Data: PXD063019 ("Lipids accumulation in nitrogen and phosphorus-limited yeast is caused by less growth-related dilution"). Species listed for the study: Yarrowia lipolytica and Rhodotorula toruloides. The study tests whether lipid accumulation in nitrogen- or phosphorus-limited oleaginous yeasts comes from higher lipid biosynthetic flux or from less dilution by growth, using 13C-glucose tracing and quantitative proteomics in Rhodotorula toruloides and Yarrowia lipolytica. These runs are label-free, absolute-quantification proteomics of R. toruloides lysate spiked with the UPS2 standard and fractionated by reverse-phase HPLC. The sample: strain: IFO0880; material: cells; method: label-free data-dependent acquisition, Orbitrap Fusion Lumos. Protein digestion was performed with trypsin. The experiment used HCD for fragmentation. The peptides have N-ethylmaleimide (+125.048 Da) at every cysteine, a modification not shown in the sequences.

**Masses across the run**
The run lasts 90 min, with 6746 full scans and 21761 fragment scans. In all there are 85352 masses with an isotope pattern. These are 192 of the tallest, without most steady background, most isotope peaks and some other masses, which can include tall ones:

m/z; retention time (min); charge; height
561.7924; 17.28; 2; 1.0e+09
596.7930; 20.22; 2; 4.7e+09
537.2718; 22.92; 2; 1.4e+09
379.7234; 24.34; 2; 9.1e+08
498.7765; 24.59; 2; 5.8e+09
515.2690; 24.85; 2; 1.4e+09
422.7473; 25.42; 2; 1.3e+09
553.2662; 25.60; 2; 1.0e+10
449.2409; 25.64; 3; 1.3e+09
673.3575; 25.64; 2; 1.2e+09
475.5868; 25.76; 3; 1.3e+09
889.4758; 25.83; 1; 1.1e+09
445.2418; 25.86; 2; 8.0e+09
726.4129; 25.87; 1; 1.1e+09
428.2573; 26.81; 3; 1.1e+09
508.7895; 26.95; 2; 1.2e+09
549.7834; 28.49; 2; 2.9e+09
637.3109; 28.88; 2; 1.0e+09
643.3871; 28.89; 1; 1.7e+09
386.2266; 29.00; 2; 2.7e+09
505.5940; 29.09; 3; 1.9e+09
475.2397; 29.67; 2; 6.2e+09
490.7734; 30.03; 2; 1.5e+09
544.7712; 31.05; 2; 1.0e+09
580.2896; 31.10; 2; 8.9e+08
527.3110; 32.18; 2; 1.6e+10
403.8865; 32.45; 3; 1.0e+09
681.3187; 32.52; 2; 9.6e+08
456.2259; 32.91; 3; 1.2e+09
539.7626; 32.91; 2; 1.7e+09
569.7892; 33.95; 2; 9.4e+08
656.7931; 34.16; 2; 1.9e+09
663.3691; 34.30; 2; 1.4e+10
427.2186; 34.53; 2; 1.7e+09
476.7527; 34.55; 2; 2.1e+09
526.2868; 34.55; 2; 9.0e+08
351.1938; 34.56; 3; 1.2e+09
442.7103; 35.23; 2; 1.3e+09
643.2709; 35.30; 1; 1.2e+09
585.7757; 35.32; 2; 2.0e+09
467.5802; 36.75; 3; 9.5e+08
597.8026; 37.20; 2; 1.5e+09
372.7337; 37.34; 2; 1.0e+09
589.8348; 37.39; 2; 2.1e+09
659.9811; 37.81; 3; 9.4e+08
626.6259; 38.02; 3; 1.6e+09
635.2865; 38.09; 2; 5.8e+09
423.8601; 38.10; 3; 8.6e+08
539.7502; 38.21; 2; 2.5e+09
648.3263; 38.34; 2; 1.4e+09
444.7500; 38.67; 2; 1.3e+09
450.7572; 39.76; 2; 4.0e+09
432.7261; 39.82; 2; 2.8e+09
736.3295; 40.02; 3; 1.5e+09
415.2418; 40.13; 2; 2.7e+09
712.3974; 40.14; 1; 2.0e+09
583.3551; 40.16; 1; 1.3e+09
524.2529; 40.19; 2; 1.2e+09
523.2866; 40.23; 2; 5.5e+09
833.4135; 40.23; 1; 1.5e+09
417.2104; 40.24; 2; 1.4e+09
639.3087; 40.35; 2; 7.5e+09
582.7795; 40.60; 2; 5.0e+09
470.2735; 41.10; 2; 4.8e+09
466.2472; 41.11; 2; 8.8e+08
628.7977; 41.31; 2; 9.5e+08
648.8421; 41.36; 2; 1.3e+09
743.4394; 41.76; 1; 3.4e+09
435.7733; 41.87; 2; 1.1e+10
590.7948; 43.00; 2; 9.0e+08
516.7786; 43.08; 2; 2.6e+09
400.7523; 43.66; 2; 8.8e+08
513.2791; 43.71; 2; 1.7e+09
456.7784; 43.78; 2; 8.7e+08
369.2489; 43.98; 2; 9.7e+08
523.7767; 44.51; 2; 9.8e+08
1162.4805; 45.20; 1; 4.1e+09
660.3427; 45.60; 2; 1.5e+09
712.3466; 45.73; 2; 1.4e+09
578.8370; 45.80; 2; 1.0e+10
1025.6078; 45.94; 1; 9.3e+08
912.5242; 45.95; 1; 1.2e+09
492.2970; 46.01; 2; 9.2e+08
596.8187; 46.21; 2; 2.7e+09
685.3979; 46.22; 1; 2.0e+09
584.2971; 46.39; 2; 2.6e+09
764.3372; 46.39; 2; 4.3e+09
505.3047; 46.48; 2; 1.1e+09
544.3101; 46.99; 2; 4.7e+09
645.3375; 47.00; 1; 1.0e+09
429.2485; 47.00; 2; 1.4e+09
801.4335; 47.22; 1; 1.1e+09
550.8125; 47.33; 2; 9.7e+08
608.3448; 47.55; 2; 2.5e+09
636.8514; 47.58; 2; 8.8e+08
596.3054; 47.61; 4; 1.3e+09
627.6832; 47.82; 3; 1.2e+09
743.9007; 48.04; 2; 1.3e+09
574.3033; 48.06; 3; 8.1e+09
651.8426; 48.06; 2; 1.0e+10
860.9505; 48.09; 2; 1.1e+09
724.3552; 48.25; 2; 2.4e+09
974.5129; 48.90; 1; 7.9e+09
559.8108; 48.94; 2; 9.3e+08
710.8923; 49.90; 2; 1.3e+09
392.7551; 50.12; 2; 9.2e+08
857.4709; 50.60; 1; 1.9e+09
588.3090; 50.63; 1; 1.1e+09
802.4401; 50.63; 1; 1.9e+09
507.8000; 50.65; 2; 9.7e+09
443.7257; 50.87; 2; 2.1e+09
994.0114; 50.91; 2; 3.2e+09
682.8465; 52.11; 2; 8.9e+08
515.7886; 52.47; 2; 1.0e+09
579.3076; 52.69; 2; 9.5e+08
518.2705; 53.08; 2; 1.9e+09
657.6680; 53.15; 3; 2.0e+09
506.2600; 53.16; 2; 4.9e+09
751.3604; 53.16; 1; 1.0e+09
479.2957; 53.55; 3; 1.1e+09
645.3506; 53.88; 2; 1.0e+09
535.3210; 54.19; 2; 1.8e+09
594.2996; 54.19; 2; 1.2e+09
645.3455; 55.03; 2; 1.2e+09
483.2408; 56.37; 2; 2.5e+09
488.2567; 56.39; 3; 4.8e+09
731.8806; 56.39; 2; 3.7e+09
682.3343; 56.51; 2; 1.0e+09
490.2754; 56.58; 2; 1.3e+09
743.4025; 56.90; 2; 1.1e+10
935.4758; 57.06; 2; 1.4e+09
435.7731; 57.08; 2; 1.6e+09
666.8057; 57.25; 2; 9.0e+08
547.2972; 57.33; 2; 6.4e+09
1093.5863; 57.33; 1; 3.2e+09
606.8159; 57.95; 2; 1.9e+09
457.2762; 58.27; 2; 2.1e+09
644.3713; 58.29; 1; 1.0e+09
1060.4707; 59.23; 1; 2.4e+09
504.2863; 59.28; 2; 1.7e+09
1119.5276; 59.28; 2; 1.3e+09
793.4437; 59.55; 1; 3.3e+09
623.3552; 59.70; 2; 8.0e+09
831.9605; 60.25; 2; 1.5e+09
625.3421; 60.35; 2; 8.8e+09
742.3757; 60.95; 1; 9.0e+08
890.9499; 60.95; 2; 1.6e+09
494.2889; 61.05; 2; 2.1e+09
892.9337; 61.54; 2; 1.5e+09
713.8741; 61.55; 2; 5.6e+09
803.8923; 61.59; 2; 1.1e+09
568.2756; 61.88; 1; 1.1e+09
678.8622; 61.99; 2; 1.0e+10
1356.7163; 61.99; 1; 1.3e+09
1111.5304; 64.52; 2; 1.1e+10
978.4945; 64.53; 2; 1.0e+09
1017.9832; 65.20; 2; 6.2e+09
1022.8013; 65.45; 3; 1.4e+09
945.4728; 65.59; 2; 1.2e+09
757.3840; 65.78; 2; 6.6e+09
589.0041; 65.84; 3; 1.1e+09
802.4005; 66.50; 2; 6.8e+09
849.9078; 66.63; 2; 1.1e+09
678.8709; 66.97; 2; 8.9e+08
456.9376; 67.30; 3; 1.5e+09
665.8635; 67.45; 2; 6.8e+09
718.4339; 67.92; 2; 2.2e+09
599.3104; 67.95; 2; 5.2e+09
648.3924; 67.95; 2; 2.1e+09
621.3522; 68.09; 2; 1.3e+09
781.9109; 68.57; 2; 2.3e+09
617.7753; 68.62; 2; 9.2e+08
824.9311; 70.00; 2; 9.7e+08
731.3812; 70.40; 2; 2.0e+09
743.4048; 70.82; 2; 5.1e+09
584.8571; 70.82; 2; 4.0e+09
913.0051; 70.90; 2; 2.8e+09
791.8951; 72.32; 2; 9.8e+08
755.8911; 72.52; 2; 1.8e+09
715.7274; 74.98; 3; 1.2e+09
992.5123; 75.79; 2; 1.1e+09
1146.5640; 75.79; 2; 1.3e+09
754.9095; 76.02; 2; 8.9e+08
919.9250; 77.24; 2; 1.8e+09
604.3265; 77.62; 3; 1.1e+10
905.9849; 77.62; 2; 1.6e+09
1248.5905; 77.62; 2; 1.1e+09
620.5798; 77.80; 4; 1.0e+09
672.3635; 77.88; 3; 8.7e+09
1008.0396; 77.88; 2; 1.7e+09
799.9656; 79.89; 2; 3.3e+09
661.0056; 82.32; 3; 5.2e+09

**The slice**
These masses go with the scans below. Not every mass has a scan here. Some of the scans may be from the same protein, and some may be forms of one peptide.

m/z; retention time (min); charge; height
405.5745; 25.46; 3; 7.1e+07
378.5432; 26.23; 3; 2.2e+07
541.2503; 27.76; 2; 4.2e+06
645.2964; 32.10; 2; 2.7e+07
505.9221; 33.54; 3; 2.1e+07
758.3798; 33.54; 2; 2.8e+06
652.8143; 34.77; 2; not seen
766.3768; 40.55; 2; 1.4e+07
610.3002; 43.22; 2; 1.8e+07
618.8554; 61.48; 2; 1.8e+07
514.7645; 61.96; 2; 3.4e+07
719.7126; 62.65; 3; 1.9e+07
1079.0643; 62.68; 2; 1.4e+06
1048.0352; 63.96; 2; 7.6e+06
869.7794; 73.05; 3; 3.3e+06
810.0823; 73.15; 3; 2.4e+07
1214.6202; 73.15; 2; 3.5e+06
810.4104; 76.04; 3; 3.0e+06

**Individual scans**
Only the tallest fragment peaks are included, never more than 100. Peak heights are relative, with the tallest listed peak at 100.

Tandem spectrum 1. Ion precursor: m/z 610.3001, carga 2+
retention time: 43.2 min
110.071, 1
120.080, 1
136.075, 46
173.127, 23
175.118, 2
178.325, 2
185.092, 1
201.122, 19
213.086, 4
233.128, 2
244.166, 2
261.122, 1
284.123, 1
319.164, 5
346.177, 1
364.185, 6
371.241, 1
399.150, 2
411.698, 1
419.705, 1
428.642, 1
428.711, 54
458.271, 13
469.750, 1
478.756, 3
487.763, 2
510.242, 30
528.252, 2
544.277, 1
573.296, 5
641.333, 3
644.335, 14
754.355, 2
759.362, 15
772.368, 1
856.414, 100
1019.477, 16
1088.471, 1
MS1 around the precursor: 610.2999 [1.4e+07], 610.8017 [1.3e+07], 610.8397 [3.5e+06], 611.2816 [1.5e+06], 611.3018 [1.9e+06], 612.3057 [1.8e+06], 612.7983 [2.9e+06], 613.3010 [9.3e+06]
Peptide call: SLYPDADSPVR, near certain, 99%
Protein: Mitochondrial fission process protein 1 (Rt10032_c06g2932, A0A511KG76)
Ions assigned:
136.08 imm. Y
173.13 a2
175.12 y1
185.09 int(SP)
201.12 b2
213.09 int(PD)
233.13 int(YP-CO)
261.12 int(YP)
284.12 int(PDA)
346.18 b3-H2O
364.19 b3
371.24 y3
399.15 int(PDAD)
419.71 y8-H2O^2
428.71 y8^2
458.27 y4
510.24 y9^2
573.30 y5
644.34 y6
759.36 y7
856.41 y8
1019.48 y9

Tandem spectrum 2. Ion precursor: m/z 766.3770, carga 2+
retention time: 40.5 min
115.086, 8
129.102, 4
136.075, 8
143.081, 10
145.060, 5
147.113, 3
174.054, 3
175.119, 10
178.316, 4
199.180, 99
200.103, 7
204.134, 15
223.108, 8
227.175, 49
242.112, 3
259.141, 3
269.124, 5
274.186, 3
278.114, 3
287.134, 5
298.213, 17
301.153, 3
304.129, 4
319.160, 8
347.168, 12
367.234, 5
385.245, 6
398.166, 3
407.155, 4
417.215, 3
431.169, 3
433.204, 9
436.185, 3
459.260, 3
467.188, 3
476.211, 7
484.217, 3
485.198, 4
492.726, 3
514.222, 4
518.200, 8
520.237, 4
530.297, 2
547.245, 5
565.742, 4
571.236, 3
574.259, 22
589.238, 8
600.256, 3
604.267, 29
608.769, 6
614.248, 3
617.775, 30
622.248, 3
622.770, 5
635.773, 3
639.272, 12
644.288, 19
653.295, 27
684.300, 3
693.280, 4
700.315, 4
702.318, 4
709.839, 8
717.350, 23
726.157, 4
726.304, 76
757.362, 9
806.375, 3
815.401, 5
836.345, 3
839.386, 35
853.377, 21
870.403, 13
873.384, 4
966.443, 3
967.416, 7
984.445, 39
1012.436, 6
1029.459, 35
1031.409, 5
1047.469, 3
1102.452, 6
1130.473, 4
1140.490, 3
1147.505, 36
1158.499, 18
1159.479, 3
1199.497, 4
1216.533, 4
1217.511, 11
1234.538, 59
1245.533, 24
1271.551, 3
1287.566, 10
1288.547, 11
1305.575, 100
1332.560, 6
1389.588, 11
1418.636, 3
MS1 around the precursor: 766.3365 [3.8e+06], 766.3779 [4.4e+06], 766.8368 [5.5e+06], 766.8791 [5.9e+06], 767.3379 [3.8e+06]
Peptide call: LIASYNH(+15.99)LGNNDGK, very likely, 90%
Protein: Inositol-3-phosphate synthase (RHTO0S_16e04588g, A0A061BME0)
Ions assigned:
129.10 y1-H2O
136.08 imm. Y
147.11 y1
199.18 a2
204.13 y2
227.18 b2
278.11 int(YN)
298.21 b3
301.15 y3-H2O
319.16 y3
367.23 b4-H2O
385.25 b4
431.17 int(YNH(+15.99))
433.20 y4
484.22 y9-NH3^2
492.73 y9^2
518.20 int(SYNH(+15.99))
530.30 b5-H2O
547.25 y5
565.74 y10-NH3^2
574.26 y10^2
604.27 y6
608.77 y11-H2O^2
617.78 y11^2
644.29 y12-H2O^2
653.30 y12^2
709.84 y13^2
717.35 y7
757.36 precursor-H2O^2
815.40 b7
853.38 y8-NH3
870.40 y8
966.44 y9-H2O
967.42 y9-NH3
984.45 y9
1130.47 y10-NH3
1147.51 y10
1216.53 y11-H2O
1217.51 y11-NH3
1234.54 y11
1287.57 y12-H2O
1288.55 y12-NH3
1305.58 y12

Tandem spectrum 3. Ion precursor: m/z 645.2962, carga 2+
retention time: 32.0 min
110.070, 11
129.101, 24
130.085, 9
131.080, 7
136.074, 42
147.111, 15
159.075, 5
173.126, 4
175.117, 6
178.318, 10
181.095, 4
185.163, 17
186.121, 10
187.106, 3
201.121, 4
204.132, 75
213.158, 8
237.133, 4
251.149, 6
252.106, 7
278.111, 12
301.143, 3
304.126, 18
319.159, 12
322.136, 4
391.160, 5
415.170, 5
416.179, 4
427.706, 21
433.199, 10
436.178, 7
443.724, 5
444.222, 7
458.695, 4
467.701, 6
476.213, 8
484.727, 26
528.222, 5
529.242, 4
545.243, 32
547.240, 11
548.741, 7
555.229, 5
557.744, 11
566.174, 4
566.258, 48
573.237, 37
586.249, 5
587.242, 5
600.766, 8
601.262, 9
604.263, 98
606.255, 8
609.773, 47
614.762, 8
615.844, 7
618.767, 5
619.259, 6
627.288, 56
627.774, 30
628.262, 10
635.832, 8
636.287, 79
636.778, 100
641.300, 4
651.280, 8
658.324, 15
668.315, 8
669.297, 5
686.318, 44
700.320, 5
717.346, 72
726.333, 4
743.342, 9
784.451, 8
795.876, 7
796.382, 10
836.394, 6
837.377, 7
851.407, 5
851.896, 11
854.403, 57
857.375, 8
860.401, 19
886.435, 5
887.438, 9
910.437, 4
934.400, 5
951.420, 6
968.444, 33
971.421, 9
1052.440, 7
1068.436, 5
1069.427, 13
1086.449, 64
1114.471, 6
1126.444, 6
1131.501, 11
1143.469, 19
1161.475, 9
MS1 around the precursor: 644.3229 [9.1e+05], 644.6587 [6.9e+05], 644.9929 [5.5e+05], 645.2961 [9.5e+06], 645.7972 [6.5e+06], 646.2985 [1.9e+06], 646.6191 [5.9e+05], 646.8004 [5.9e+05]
Compared with scan 2, the neutral mass is about 242.16 Da lighter. The peaks in common include scan 2's y1, y2, y3, y4, y5, y6 and y7. Shifted by that mass: that scan's b7 to 573.24 (b5 here).
Peptide call: ASYNHLGNNDGK, near certain, 99%
Protein: Inositol-3-phosphate synthase (RHTO0S_16e04588g, A0A061BME0)
Ions assigned:
110.07 imm. H
129.10 y1-H2O
130.09 y1-NH3
131.08 a2
136.07 imm. Y
147.11 y1
159.08 b2
186.12 y2-H2O
187.11 y2-NH3
204.13 y2
251.15 int(HL)
252.11 int(NH)
278.11 int(YN)
304.13 b3-H2O
319.16 y3
322.14 b3
415.17 int(YNH)
427.71 y8^2
433.20 y4
436.18 b4
476.21 y9-NH3^2
484.73 y9^2
545.24 a5
547.24 y5
555.23 b5-H2O
557.74 y10-NH3^2
566.26 y10^2
573.24 b5
586.25 y6-H2O
587.24 y6-NH3
600.77 y11-H2O^2
601.26 y11-NH3^2
604.26 y6
609.77 y11^2
636.29 precursor-H2O^2
636.78 precursor-NH3^2
658.32 a6
668.32 b6-H2O
669.30 b6-NH3
686.32 b6
700.32 y7-NH3
717.35 y7
743.34 b7
836.39 y8-H2O
837.38 y8-NH3
854.40 y8
857.38 b8
951.42 y9-NH3
968.44 y9
971.42 b9
1068.44 b10-H2O
1069.43 b10-NH3
1086.45 b10
1114.47 y10-NH3
1126.44 b11-NH3
1131.50 y10
1143.47 b11

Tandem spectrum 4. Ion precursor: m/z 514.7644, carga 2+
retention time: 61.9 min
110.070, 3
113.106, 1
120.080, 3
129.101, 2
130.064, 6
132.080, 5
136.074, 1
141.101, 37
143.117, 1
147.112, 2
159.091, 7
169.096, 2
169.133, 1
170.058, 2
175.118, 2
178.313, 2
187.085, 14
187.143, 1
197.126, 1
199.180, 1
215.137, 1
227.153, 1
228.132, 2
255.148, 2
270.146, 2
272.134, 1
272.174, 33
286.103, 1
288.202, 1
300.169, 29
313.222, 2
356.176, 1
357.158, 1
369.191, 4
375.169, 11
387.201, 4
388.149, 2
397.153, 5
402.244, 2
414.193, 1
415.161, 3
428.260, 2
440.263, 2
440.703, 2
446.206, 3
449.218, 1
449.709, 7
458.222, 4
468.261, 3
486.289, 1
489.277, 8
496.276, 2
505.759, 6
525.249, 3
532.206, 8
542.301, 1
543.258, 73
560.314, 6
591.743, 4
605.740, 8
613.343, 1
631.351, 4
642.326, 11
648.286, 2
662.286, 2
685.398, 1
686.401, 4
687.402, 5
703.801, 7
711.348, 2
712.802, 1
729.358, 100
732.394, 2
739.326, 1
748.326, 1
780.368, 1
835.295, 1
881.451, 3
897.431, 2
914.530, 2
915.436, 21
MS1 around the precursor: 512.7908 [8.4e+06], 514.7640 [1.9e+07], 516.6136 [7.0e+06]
Peptide call: LWSVPACK, near certain, 99%
Protein: U4/U6 snRNP-specific spliceosomal protein (AAT19DRAFT_11524, A0A2S9ZX13)
Ions assigned:
129.10 y1-H2O
141.10 int(PA-CO)
147.11 y1
159.09 imm. W
169.10 int(PA)
169.13 int(VP-CO)
197.13 int(VP)
272.13 y4^2
272.17 a2
300.17 b2
356.18 y6-H2O^2
357.16 y2-H2O
369.19 b3-H2O
375.17 y2
387.20 b3
397.15 int(PAC)
446.21 y3
449.22 y7-H2O^2
449.71 y7-NH3^2
458.22 y7^2
468.26 b4-H2O
505.76 precursor-H2O^2
525.25 y4-H2O
543.26 y4
642.33 y5
711.35 y6-H2O
729.36 y6
897.43 y7-H2O
915.44 y7

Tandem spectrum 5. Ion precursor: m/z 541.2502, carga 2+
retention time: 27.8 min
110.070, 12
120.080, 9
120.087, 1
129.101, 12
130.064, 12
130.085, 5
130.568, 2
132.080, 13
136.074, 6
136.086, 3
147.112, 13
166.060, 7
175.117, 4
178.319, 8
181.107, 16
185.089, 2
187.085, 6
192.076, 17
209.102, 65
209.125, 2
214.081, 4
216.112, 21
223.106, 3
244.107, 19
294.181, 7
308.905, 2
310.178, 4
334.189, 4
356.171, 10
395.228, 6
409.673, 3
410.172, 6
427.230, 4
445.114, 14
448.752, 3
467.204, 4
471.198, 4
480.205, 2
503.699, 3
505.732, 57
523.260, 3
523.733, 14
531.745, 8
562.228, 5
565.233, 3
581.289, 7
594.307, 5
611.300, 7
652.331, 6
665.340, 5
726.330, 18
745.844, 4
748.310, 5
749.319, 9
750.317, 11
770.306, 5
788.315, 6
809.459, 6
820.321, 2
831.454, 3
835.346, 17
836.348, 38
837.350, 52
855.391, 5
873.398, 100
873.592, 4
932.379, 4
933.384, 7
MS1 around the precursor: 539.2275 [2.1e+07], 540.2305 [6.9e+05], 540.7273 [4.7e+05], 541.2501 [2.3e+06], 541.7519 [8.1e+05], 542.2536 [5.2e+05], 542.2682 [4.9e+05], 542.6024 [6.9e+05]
Peptide call: AHFDSETFK, near certain, 99%
Protein: Histone-lysine N-methyltransferase, H3 lysine-36 specific (AAT19DRAFT_10568, A0A2S9ZZ29)
Ions assigned:
110.07 imm. H
120.08 imm. F
129.10 y1-H2O
130.09 y1-NH3
147.11 y1
181.11 a2
209.10 b2
294.18 y2
356.17 b3
395.23 y3
471.20 b4
505.73 y8^2
611.30 y5
726.33 y6
770.31 b7-H2O
788.32 b7
855.39 y7-H2O
873.40 y7

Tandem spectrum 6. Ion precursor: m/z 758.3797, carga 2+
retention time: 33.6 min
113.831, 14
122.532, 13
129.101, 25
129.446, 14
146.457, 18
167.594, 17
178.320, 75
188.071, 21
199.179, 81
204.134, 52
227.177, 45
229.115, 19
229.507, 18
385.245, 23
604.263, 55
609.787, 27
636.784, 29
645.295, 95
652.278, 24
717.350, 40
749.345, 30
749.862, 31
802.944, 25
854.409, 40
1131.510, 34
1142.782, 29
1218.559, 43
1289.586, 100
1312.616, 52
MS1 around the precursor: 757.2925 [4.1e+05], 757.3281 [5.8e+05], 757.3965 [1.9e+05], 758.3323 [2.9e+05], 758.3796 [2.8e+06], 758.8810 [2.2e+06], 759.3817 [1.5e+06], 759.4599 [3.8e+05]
Relative to scan 2, the neutral mass is about 15.99 Da lighter. Recurring here: scan 2's b2, b4, y2, y6 and y7. Shifted by that mass, divided by the ion's charge: that scan's y8 to 854.41, y10 to 1131.51, y11 to 1218.56, y11^2 to 609.79, y12 to 1289.59.
Peptide call: LIASYNHLGNNDGK, near certain, 99%
Protein: Inositol-3-phosphate synthase (RHTO0S_16e04588g, A0A061BME0)
Ions assigned:
129.10 y1-H2O
199.18 a2
204.13 y2
227.18 b2
385.25 b4
604.26 y6
609.79 y11^2
636.78 y12-NH3^2
645.30 y12^2
717.35 y7
749.86 precursor-NH3^2
854.41 y8
1131.51 y10
1218.56 y11
1289.59 y12
1312.62 b12

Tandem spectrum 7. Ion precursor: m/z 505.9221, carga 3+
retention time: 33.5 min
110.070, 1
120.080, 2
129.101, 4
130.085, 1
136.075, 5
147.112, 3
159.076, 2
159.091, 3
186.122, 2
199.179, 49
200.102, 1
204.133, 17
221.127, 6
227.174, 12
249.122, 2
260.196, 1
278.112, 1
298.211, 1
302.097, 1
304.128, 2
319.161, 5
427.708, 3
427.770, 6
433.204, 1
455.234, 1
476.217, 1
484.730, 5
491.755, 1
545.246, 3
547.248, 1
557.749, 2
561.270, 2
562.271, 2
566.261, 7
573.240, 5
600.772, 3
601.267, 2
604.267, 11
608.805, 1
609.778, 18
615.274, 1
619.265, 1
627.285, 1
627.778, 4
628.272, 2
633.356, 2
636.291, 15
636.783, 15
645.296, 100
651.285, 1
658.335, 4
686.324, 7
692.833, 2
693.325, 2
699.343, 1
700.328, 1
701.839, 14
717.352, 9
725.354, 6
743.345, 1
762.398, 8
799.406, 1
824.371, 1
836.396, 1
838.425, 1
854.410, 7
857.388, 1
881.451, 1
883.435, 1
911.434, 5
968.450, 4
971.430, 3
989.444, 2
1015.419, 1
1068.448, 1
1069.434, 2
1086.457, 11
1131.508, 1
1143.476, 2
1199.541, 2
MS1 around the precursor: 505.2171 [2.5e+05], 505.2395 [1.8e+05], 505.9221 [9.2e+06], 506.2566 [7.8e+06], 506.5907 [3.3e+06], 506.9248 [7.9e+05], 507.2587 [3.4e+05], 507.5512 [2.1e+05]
The same neutral mass as scan 6, at another charge and at about the same time. The peaks in common include that scan's b2, y2, y6, y7, y8, y10, y11^2 and y12^2.
Peptide call: LIASYNHLGNNDGK, near certain, 99%
Protein: Inositol-3-phosphate synthase (RHTO0S_16e04588g, A0A061BME0)
Ions assigned:
110.07 imm. H
129.10 y1-H2O
130.09 y1-NH3
136.08 imm. Y
147.11 y1
159.08 int(AS)
186.12 y2-H2O
199.18 a2
204.13 y2
227.17 b2
278.11 int(YN)
298.21 b3
319.16 y3
427.71 y8^2
433.20 y4
476.22 y9-NH3^2
484.73 y9^2
547.25 y5
557.75 y10-NH3^2
566.26 y10^2
600.77 y11-H2O^2
601.27 y11-NH3^2
604.27 y6
609.78 y11^2
636.29 y12-H2O^2
636.78 y12-NH3^2
645.30 y12^2
692.83 y13-H2O^2
693.33 y13-NH3^2
699.34 y7-H2O
700.33 y7-NH3
701.84 y13^2
717.35 y7
799.41 b7
836.40 y8-H2O
854.41 y8
968.45 y9
1131.51 y10

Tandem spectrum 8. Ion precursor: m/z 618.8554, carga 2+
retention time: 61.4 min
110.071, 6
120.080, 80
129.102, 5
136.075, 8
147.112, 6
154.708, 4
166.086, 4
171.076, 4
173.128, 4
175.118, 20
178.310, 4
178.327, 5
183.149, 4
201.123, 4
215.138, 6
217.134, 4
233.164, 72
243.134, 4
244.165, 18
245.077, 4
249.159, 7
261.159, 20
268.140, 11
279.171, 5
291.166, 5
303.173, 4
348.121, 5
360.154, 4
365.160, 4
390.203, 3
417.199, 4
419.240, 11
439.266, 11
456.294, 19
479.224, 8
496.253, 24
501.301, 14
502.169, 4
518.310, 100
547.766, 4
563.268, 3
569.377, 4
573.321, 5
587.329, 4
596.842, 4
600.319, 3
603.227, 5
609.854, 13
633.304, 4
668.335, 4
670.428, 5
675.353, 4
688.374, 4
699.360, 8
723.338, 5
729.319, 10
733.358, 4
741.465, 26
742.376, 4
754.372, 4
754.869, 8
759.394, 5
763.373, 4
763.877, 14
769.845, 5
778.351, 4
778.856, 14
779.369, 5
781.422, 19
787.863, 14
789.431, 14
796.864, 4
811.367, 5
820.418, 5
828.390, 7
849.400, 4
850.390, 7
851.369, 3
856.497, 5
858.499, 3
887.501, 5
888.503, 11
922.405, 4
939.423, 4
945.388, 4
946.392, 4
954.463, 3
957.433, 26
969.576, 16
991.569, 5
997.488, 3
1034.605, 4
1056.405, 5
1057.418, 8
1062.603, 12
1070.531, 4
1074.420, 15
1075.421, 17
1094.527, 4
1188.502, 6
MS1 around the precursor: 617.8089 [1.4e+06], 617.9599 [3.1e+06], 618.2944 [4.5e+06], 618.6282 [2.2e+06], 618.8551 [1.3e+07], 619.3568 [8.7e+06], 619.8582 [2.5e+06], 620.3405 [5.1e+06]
Peptide call: (-17.03)-QRLDATIPLAR, near certain, 99%
Protein: U4/U6 snRNP-specific spliceosomal protein (AAT19DRAFT_11524, A0A2S9ZX13)
Ions assigned:
175.12 y1
268.14 b2
439.27 y4-NH3
456.29 y4
479.22 b4-NH3
496.25 b4
569.38 y5
609.85 precursor-H2O^2
668.34 b6
670.43 y6
741.47 y7
781.42 b7
856.50 y8
969.58 y9
991.57 b9
1034.61 a10
1062.60 b10

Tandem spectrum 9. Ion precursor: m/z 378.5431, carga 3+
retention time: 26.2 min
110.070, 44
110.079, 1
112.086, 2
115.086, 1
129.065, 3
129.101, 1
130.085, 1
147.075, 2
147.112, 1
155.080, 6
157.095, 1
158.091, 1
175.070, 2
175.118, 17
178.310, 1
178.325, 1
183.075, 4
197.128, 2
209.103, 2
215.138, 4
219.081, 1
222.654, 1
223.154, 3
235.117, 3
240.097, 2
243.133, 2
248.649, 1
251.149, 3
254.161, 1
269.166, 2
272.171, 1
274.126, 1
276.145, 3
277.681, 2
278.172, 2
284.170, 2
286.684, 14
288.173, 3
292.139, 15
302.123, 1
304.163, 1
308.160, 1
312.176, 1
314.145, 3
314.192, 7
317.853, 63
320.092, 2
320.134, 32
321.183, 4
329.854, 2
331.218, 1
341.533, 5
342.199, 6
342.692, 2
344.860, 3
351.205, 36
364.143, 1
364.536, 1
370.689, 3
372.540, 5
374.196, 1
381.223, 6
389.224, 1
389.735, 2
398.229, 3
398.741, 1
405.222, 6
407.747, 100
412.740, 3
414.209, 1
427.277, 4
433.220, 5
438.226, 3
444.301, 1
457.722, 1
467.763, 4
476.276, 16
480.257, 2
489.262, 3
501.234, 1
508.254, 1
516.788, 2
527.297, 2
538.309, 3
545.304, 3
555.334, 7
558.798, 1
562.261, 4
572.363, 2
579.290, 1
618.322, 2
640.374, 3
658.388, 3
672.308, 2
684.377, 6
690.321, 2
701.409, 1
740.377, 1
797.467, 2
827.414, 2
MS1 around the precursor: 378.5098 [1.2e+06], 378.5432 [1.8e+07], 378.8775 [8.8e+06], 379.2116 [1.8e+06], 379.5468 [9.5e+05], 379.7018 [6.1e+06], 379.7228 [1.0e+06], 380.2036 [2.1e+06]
Peptide call: (-17.03)-QAHLEQIRR, near certain, 99%
Protein: Inositol-3-phosphate synthase (RHTO0S_16e04588g, A0A061BME0)
Ions assigned:
110.07 imm. H
112.09 imm. R-NH3
155.08 a2
158.09 y1-NH3
175.12 y1
183.08 b2
209.10 int(AH)
215.14 int(LE-CO)
222.65 y3^2
223.15 int(HL-CO)
243.13 int(LE)
251.15 int(HL)
278.17 y4-NH3^2
286.68 y4^2
292.14 a3
302.12 b3-H2O
314.19 y2-NH3
317.85 y7^3
320.13 b3
331.22 y2
341.53 y8^3
342.20 y5-H2O^2
342.69 y5-NH3^2
351.21 y5^2
372.54 precursor-H2O^3
398.74 y6-H2O^2
405.22 a4
407.75 y6^2
427.28 y3-NH3
433.22 b4
444.30 y3
467.76 y7-NH3^2
476.28 y7^2
480.26 b8^2
555.33 y4-NH3
562.26 b5
572.36 y4
672.31 b6-H2O
684.38 y5-NH3
690.32 b6
701.41 y5
797.47 y6-NH3

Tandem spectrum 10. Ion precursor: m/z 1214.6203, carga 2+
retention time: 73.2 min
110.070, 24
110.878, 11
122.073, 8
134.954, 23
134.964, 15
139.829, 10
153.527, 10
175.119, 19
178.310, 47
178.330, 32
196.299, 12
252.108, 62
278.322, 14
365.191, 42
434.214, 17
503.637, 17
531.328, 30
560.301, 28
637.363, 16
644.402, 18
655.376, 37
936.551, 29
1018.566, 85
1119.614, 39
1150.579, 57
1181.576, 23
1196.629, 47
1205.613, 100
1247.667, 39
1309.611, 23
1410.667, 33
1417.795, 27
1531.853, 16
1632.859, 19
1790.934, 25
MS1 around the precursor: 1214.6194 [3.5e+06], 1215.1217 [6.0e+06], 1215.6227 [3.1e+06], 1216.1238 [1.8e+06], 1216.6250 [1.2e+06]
Peptide call: HNISWGTTNGIQTPNYIGSLVR, near certain, 99%
Protein: Inositol-3-phosphate synthase (RHTO0S_16e04588g, A0A061BME0)
Ions assigned:
110.07 imm. H
175.12 y1
252.11 b2
365.19 b3
434.21 b4-H2O
531.33 y5
644.40 y6
1018.57 y9
1119.61 y10
1181.58 b11
1205.61 precursor-H2O^2
1247.67 y11
1309.61 b12
1410.67 b13
1417.80 y13
1531.85 y14
1632.86 y15
1790.93 y17

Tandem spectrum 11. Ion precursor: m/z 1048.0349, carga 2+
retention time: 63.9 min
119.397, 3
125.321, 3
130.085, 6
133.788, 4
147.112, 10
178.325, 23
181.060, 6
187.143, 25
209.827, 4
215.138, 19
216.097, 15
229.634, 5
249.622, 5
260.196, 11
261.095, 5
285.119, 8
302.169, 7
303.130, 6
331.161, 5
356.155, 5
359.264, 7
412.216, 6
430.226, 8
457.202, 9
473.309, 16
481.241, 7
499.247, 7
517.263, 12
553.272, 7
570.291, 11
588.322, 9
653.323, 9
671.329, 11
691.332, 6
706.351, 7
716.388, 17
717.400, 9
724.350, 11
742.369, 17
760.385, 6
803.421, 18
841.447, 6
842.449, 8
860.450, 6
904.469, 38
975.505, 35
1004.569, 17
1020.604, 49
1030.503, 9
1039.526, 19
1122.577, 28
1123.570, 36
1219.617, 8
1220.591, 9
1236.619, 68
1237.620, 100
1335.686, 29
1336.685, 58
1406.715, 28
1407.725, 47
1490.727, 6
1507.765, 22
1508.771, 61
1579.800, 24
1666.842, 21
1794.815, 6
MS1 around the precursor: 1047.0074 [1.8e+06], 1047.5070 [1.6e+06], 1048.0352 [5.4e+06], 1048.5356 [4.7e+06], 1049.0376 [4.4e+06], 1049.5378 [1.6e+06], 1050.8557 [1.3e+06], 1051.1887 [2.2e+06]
Peptide call: TLSQSATAVNFATSGADNVIK, near certain, 99%
Protein: U4/U6 snRNP-specific spliceosomal protein (AAT19DRAFT_11524, A0A2S9ZX13)
Ions assigned:
130.09 y1-NH3
147.11 y1
187.14 a2
215.14 b2
216.10 int(SQ)
260.20 y2
285.12 int(SQS-H2O)
302.17 b3
303.13 int(SQS)
331.16 int(SATA)
359.26 y3
412.22 b4-H2O
430.23 b4
473.31 y4
499.25 b5-H2O
517.26 b5
553.27 y11-NH3^2
570.29 b6-H2O
671.33 b7-H2O
716.39 y7
742.37 b8-H2O
760.39 b8
803.42 y8
841.45 b9-H2O
904.47 y9
975.51 y10
1039.53 precursor-NH3^2
1122.58 y11
1236.62 y12
1237.62 y12 isotope
1335.69 y13
1406.72 y14
1407.73 y14 isotope

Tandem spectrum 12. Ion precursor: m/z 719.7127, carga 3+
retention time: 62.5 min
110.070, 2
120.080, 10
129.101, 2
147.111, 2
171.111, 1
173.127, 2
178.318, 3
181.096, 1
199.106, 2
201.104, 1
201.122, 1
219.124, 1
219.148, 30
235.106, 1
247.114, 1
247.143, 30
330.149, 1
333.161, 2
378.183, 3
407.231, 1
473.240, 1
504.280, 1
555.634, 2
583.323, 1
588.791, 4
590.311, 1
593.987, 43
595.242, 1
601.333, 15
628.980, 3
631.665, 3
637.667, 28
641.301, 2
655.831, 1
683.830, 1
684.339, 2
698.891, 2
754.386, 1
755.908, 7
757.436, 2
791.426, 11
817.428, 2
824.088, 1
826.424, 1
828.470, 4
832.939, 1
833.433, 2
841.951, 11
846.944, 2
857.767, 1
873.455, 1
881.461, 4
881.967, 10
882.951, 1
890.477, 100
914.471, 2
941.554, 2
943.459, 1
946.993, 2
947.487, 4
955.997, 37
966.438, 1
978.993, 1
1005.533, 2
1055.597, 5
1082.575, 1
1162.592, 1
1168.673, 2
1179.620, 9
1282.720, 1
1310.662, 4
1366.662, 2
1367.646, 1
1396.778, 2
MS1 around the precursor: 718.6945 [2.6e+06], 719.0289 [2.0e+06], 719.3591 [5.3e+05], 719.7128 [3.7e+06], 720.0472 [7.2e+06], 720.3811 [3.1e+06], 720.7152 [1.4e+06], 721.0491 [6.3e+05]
Peptide call: FVMPTANNNLNLARPPPYK, near certain, 99%
Protein: Histone-lysine N-methyltransferase, H3 lysine-36 specific (AAT19DRAFT_10568, A0A2S9ZZ29)
Ions assigned:
120.08 imm. F
129.10 y1-H2O
147.11 y1
171.11 int(PT-CO)
181.10 int(PT-H2O)
199.11 int(PT)
219.15 a2
247.14 b2
330.15 int(MPT)
378.18 b3
407.23 y3
504.28 y4
593.99 y16^3
601.33 y5
637.67 y17^3
698.89 y12^2
755.91 y13^2
757.44 y6
791.43 y14^2
828.47 y7
832.94 y15-H2O^2
833.43 y15-NH3^2
841.95 y15^2
881.97 y16-NH3^2
890.48 y16^2
941.55 y8
946.99 y17-H2O^2
947.49 y17-NH3^2
956.00 y17^2
1005.53 y18^2
1055.60 y9
1168.67 y10
1282.72 y11
1396.78 y12

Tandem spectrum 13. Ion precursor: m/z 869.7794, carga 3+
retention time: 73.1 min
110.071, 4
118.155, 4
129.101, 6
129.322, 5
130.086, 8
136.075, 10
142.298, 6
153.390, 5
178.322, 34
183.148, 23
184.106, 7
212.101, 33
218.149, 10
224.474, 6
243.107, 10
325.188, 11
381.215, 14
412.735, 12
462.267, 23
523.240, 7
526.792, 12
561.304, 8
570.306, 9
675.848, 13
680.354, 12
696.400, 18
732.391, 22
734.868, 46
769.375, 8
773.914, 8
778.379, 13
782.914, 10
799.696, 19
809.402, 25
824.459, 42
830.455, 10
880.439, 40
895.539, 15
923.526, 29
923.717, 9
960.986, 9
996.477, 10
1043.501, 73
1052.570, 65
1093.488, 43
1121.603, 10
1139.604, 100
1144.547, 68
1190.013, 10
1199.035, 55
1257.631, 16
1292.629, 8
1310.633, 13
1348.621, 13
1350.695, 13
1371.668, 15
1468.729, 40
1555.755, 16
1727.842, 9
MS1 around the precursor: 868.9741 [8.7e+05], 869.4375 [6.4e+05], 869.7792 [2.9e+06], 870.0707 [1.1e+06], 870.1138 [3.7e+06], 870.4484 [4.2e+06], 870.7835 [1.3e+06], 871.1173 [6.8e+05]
Peptide call: RPLESIQVESPNLTYAEDALYAK, near certain, 99%
Protein: Inositol-3-phosphate synthase (RHTO0S_16e04588g, A0A061BME0)
Ions assigned:
129.10 y1-H2O
130.09 y1-NH3
136.08 imm. Y
184.11 int(PN-CO)
212.10 int(PN)
218.15 y2
325.19 int(PNL)
381.22 y3
412.74 b7^2
462.27 b8^2
526.79 b9^2
561.30 b10-H2O^2
570.31 b10^2
675.85 b12^2
680.35 y6
696.40 b6
732.39 b13^2
734.87 y13^2
769.38 y14-H2O^2
773.91 b14-H2O^2
778.38 y14^2
782.91 b14^2
809.40 y7
824.46 b7
880.44 y8
895.54 a8
923.53 b8
1043.50 y9
1052.57 b9
1121.60 b10-H2O
1139.60 b10
1144.55 y10
1257.63 y11
1350.70 b12
1371.67 y12
1468.73 y13
1555.76 y14

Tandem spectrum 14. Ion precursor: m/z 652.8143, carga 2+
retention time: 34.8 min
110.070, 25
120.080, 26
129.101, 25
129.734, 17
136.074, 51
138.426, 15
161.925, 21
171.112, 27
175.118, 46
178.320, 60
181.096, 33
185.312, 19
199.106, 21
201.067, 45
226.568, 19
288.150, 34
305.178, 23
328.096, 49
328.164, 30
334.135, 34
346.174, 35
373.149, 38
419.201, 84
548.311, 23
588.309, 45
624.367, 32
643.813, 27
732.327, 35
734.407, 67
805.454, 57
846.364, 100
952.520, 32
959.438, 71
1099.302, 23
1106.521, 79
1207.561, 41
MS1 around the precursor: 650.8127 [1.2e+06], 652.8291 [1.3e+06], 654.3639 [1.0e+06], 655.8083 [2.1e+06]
Peptide call: PTFINANQEDR, near certain, 99%
Protein: Inositol-3-phosphate synthase (RHTO0S_16e04588g, A0A061BME0)
Ions assigned:
120.08 imm. F
171.11 a2
175.12 y1
181.10 b2-H2O
199.11 b2
328.16 b3-H2O
346.17 b3
732.33 y6
846.36 y7
959.44 y8
1106.52 y9
1207.56 y10

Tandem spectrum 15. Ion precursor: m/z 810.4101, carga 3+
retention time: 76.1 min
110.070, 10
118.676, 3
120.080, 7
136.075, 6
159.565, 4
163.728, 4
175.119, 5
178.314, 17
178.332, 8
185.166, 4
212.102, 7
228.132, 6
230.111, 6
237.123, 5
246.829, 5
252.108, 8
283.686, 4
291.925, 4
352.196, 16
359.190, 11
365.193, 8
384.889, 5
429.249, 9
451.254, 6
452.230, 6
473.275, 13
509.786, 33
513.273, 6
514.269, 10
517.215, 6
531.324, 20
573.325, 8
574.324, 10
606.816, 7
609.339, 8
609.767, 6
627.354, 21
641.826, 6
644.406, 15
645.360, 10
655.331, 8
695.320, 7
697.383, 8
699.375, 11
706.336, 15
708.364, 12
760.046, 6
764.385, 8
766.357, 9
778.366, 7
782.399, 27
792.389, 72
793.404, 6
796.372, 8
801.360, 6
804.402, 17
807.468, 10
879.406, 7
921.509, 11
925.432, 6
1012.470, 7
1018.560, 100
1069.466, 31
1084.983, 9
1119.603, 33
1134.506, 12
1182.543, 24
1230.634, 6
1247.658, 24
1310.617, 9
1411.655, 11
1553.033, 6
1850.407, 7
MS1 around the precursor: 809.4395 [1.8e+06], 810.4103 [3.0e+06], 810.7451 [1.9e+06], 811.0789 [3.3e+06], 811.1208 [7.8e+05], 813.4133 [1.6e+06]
Relative to scan 10, the neutral mass is about 0.98 Da heavier. Shared peaks include scan 10's b2, b3, y1, y5, y6, y9, y10 and y11. Moved by the same mass: scan 10's b11 to 1182.54, b12 to 1310.62, b13 to 1411.66.
Peptide call: HNISWGTTN(+0.98)GIQTPNYIGSLVR, very likely, 95%
Protein: Inositol-3-phosphate synthase (RHTO0S_16e04588g, A0A061BME0)
Ions assigned:
110.07 imm. H
136.08 imm. Y
175.12 y1
212.10 int(PN)
228.13 int(NI)
230.11 int(QT)
252.11 b2
365.19 b3
452.23 b4
509.79 y9^2
531.32 y5
644.41 y6
695.32 b6
706.34 b13^2
778.37 b7-H2O
796.37 b7
804.40 precursor-H2O^3
807.47 y7
879.41 b8-H2O
921.51 y8
1018.56 y9
1069.47 b10
1119.60 y10
1182.54 b11
1230.63 y11-NH3
1247.66 y11
1310.62 b12
1411.66 b13

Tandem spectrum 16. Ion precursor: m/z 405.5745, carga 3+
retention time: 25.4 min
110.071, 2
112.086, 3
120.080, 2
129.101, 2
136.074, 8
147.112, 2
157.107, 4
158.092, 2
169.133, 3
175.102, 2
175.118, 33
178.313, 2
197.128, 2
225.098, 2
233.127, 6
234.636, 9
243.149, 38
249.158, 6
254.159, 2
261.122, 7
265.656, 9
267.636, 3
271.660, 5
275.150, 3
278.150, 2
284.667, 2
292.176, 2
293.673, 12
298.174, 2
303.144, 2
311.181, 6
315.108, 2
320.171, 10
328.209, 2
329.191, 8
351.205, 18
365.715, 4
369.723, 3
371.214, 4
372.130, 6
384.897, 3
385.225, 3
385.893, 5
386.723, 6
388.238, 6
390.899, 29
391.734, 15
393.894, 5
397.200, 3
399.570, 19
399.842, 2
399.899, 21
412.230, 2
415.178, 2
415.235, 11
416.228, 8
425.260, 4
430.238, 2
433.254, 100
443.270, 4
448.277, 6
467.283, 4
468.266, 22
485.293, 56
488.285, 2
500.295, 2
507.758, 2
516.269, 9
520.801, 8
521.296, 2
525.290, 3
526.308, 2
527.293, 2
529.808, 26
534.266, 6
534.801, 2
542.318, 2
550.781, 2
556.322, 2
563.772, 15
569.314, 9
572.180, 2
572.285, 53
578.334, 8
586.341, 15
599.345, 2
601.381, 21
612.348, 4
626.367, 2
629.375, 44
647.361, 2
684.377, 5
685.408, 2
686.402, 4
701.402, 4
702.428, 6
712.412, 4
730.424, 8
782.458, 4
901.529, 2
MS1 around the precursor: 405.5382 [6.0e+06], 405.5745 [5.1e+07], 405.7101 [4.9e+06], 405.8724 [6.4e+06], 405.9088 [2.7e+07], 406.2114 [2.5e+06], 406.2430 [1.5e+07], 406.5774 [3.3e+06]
Peptide call: RYLPVTPGRR, near certain, 99%
Protein: Large ribosomal subunit protein uL2m (FGENESH: predicted gene_8.105, A0A0K3CFA8)
Ions assigned:
112.09 imm. R-NH3
136.07 imm. Y
157.11 y1-H2O
158.09 y1-NH3
169.13 int(PV-CO)
175.12 y1
197.13 int(PV)
234.64 y4-NH3^2
243.15 y4^2
265.66 b4^2
284.67 y5-H2O^2
292.18 a2
293.67 y5^2
298.17 int(PVT)
303.14 b2-NH3
311.18 int(PGR)
320.17 b2
365.72 b6^2
371.21 y3-NH3
388.24 y3
391.73 y7^2
399.57 precursor-H2O^3
399.90 precursor-NH3^3
412.23 int(TPGR)
416.23 b3-NH3
433.25 b3
448.28 y8^2
467.28 y4-H2O
468.27 y4-NH3
485.29 y4
520.80 b9^2
521.30 y9-NH3^2
529.81 y9^2
569.31 y5-NH3
586.34 y5
601.38 a5
612.35 b5-NH3
629.38 b5
685.41 y6
702.43 a6
712.41 b6-H2O
730.42 b6
782.46 y7

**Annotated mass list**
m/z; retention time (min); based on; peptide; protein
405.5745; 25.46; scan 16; RYLPVTPGRR; Large ribosomal subunit protein uL2m (A0A0K3CFA8)
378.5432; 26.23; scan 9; (-17.03)-QAHLEQIRR; Inositol-3-phosphate synthase (A0A061BME0)
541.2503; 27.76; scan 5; AHFDSETFK; Histone-lysine N-methyltransferase, H3 lysine-36 specific (A0A2S9ZZ29)
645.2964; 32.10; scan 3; ASYNHLGNNDGK; Inositol-3-phosphate synthase (A0A061BME0)
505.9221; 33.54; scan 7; LIASYNHLGNNDGK; Inositol-3-phosphate synthase (A0A061BME0)
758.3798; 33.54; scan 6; LIASYNHLGNNDGK; Inositol-3-phosphate synthase (A0A061BME0)
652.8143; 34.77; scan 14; PTFINANQEDR; Inositol-3-phosphate synthase (A0A061BME0)
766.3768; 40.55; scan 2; LIASYNH(+15.99)LGNNDGK; Inositol-3-phosphate synthase (A0A061BME0)
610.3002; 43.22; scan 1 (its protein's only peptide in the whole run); SLYPDADSPVR; Mitochondrial fission process protein 1 (A0A511KG76) (rests on one peptide)
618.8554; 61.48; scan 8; (-17.03)-QRLDATIPLAR; U4/U6 snRNP-specific spliceosomal protein (A0A2S9ZX13)
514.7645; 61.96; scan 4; LWSVPACK; U4/U6 snRNP-specific spliceosomal protein (A0A2S9ZX13)
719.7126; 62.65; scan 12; FVMPTANNNLNLARPPPYK; Histone-lysine N-methyltransferase, H3 lysine-36 specific (A0A2S9ZZ29)
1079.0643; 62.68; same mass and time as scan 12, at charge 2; FVMPTANNNLNLARPPPYK; Histone-lysine N-methyltransferase, H3 lysine-36 specific (A0A2S9ZZ29)
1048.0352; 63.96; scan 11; TLSQSATAVNFATSGADNVIK; U4/U6 snRNP-specific spliceosomal protein (A0A2S9ZX13)
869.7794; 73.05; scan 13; RPLESIQVESPNLTYAEDALYAK; Inositol-3-phosphate synthase (A0A061BME0)
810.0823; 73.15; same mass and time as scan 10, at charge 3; HNISWGTTNGIQTPNYIGSLVR; Inositol-3-phosphate synthase (A0A061BME0)
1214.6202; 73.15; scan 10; HNISWGTTNGIQTPNYIGSLVR; Inositol-3-phosphate synthase (A0A061BME0)
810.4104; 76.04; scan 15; HNISWGTTN(+0.98)GIQTPNYIGSLVR; Inositol-3-phosphate synthase (A0A061BME0)

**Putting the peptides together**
- Scans 2, 3, 6, 7, 9, 10, 13, 14 and 15: 6 peptides of Inositol-3-phosphate synthase (RHTO0S_16e04588g, A0A061BME0). These scans cover residues 55-77, 141-162, 239-249, 260-268 and 388-401 of its 589 residues.
- Scans 4, 8 and 11: 3 peptides of U4/U6 snRNP-specific spliceosomal protein (AAT19DRAFT_11524, A0A2S9ZX13). These scans cover residues 144-154, 205-212 and 234-254 of its 532 residues.
- Scans 5 and 12: 2 peptides of Histone-lysine N-methyltransferase, H3 lysine-36 specific (AAT19DRAFT_10568, A0A2S9ZZ29). These scans cover residues 716-734 and 859-867 of its 985 residues.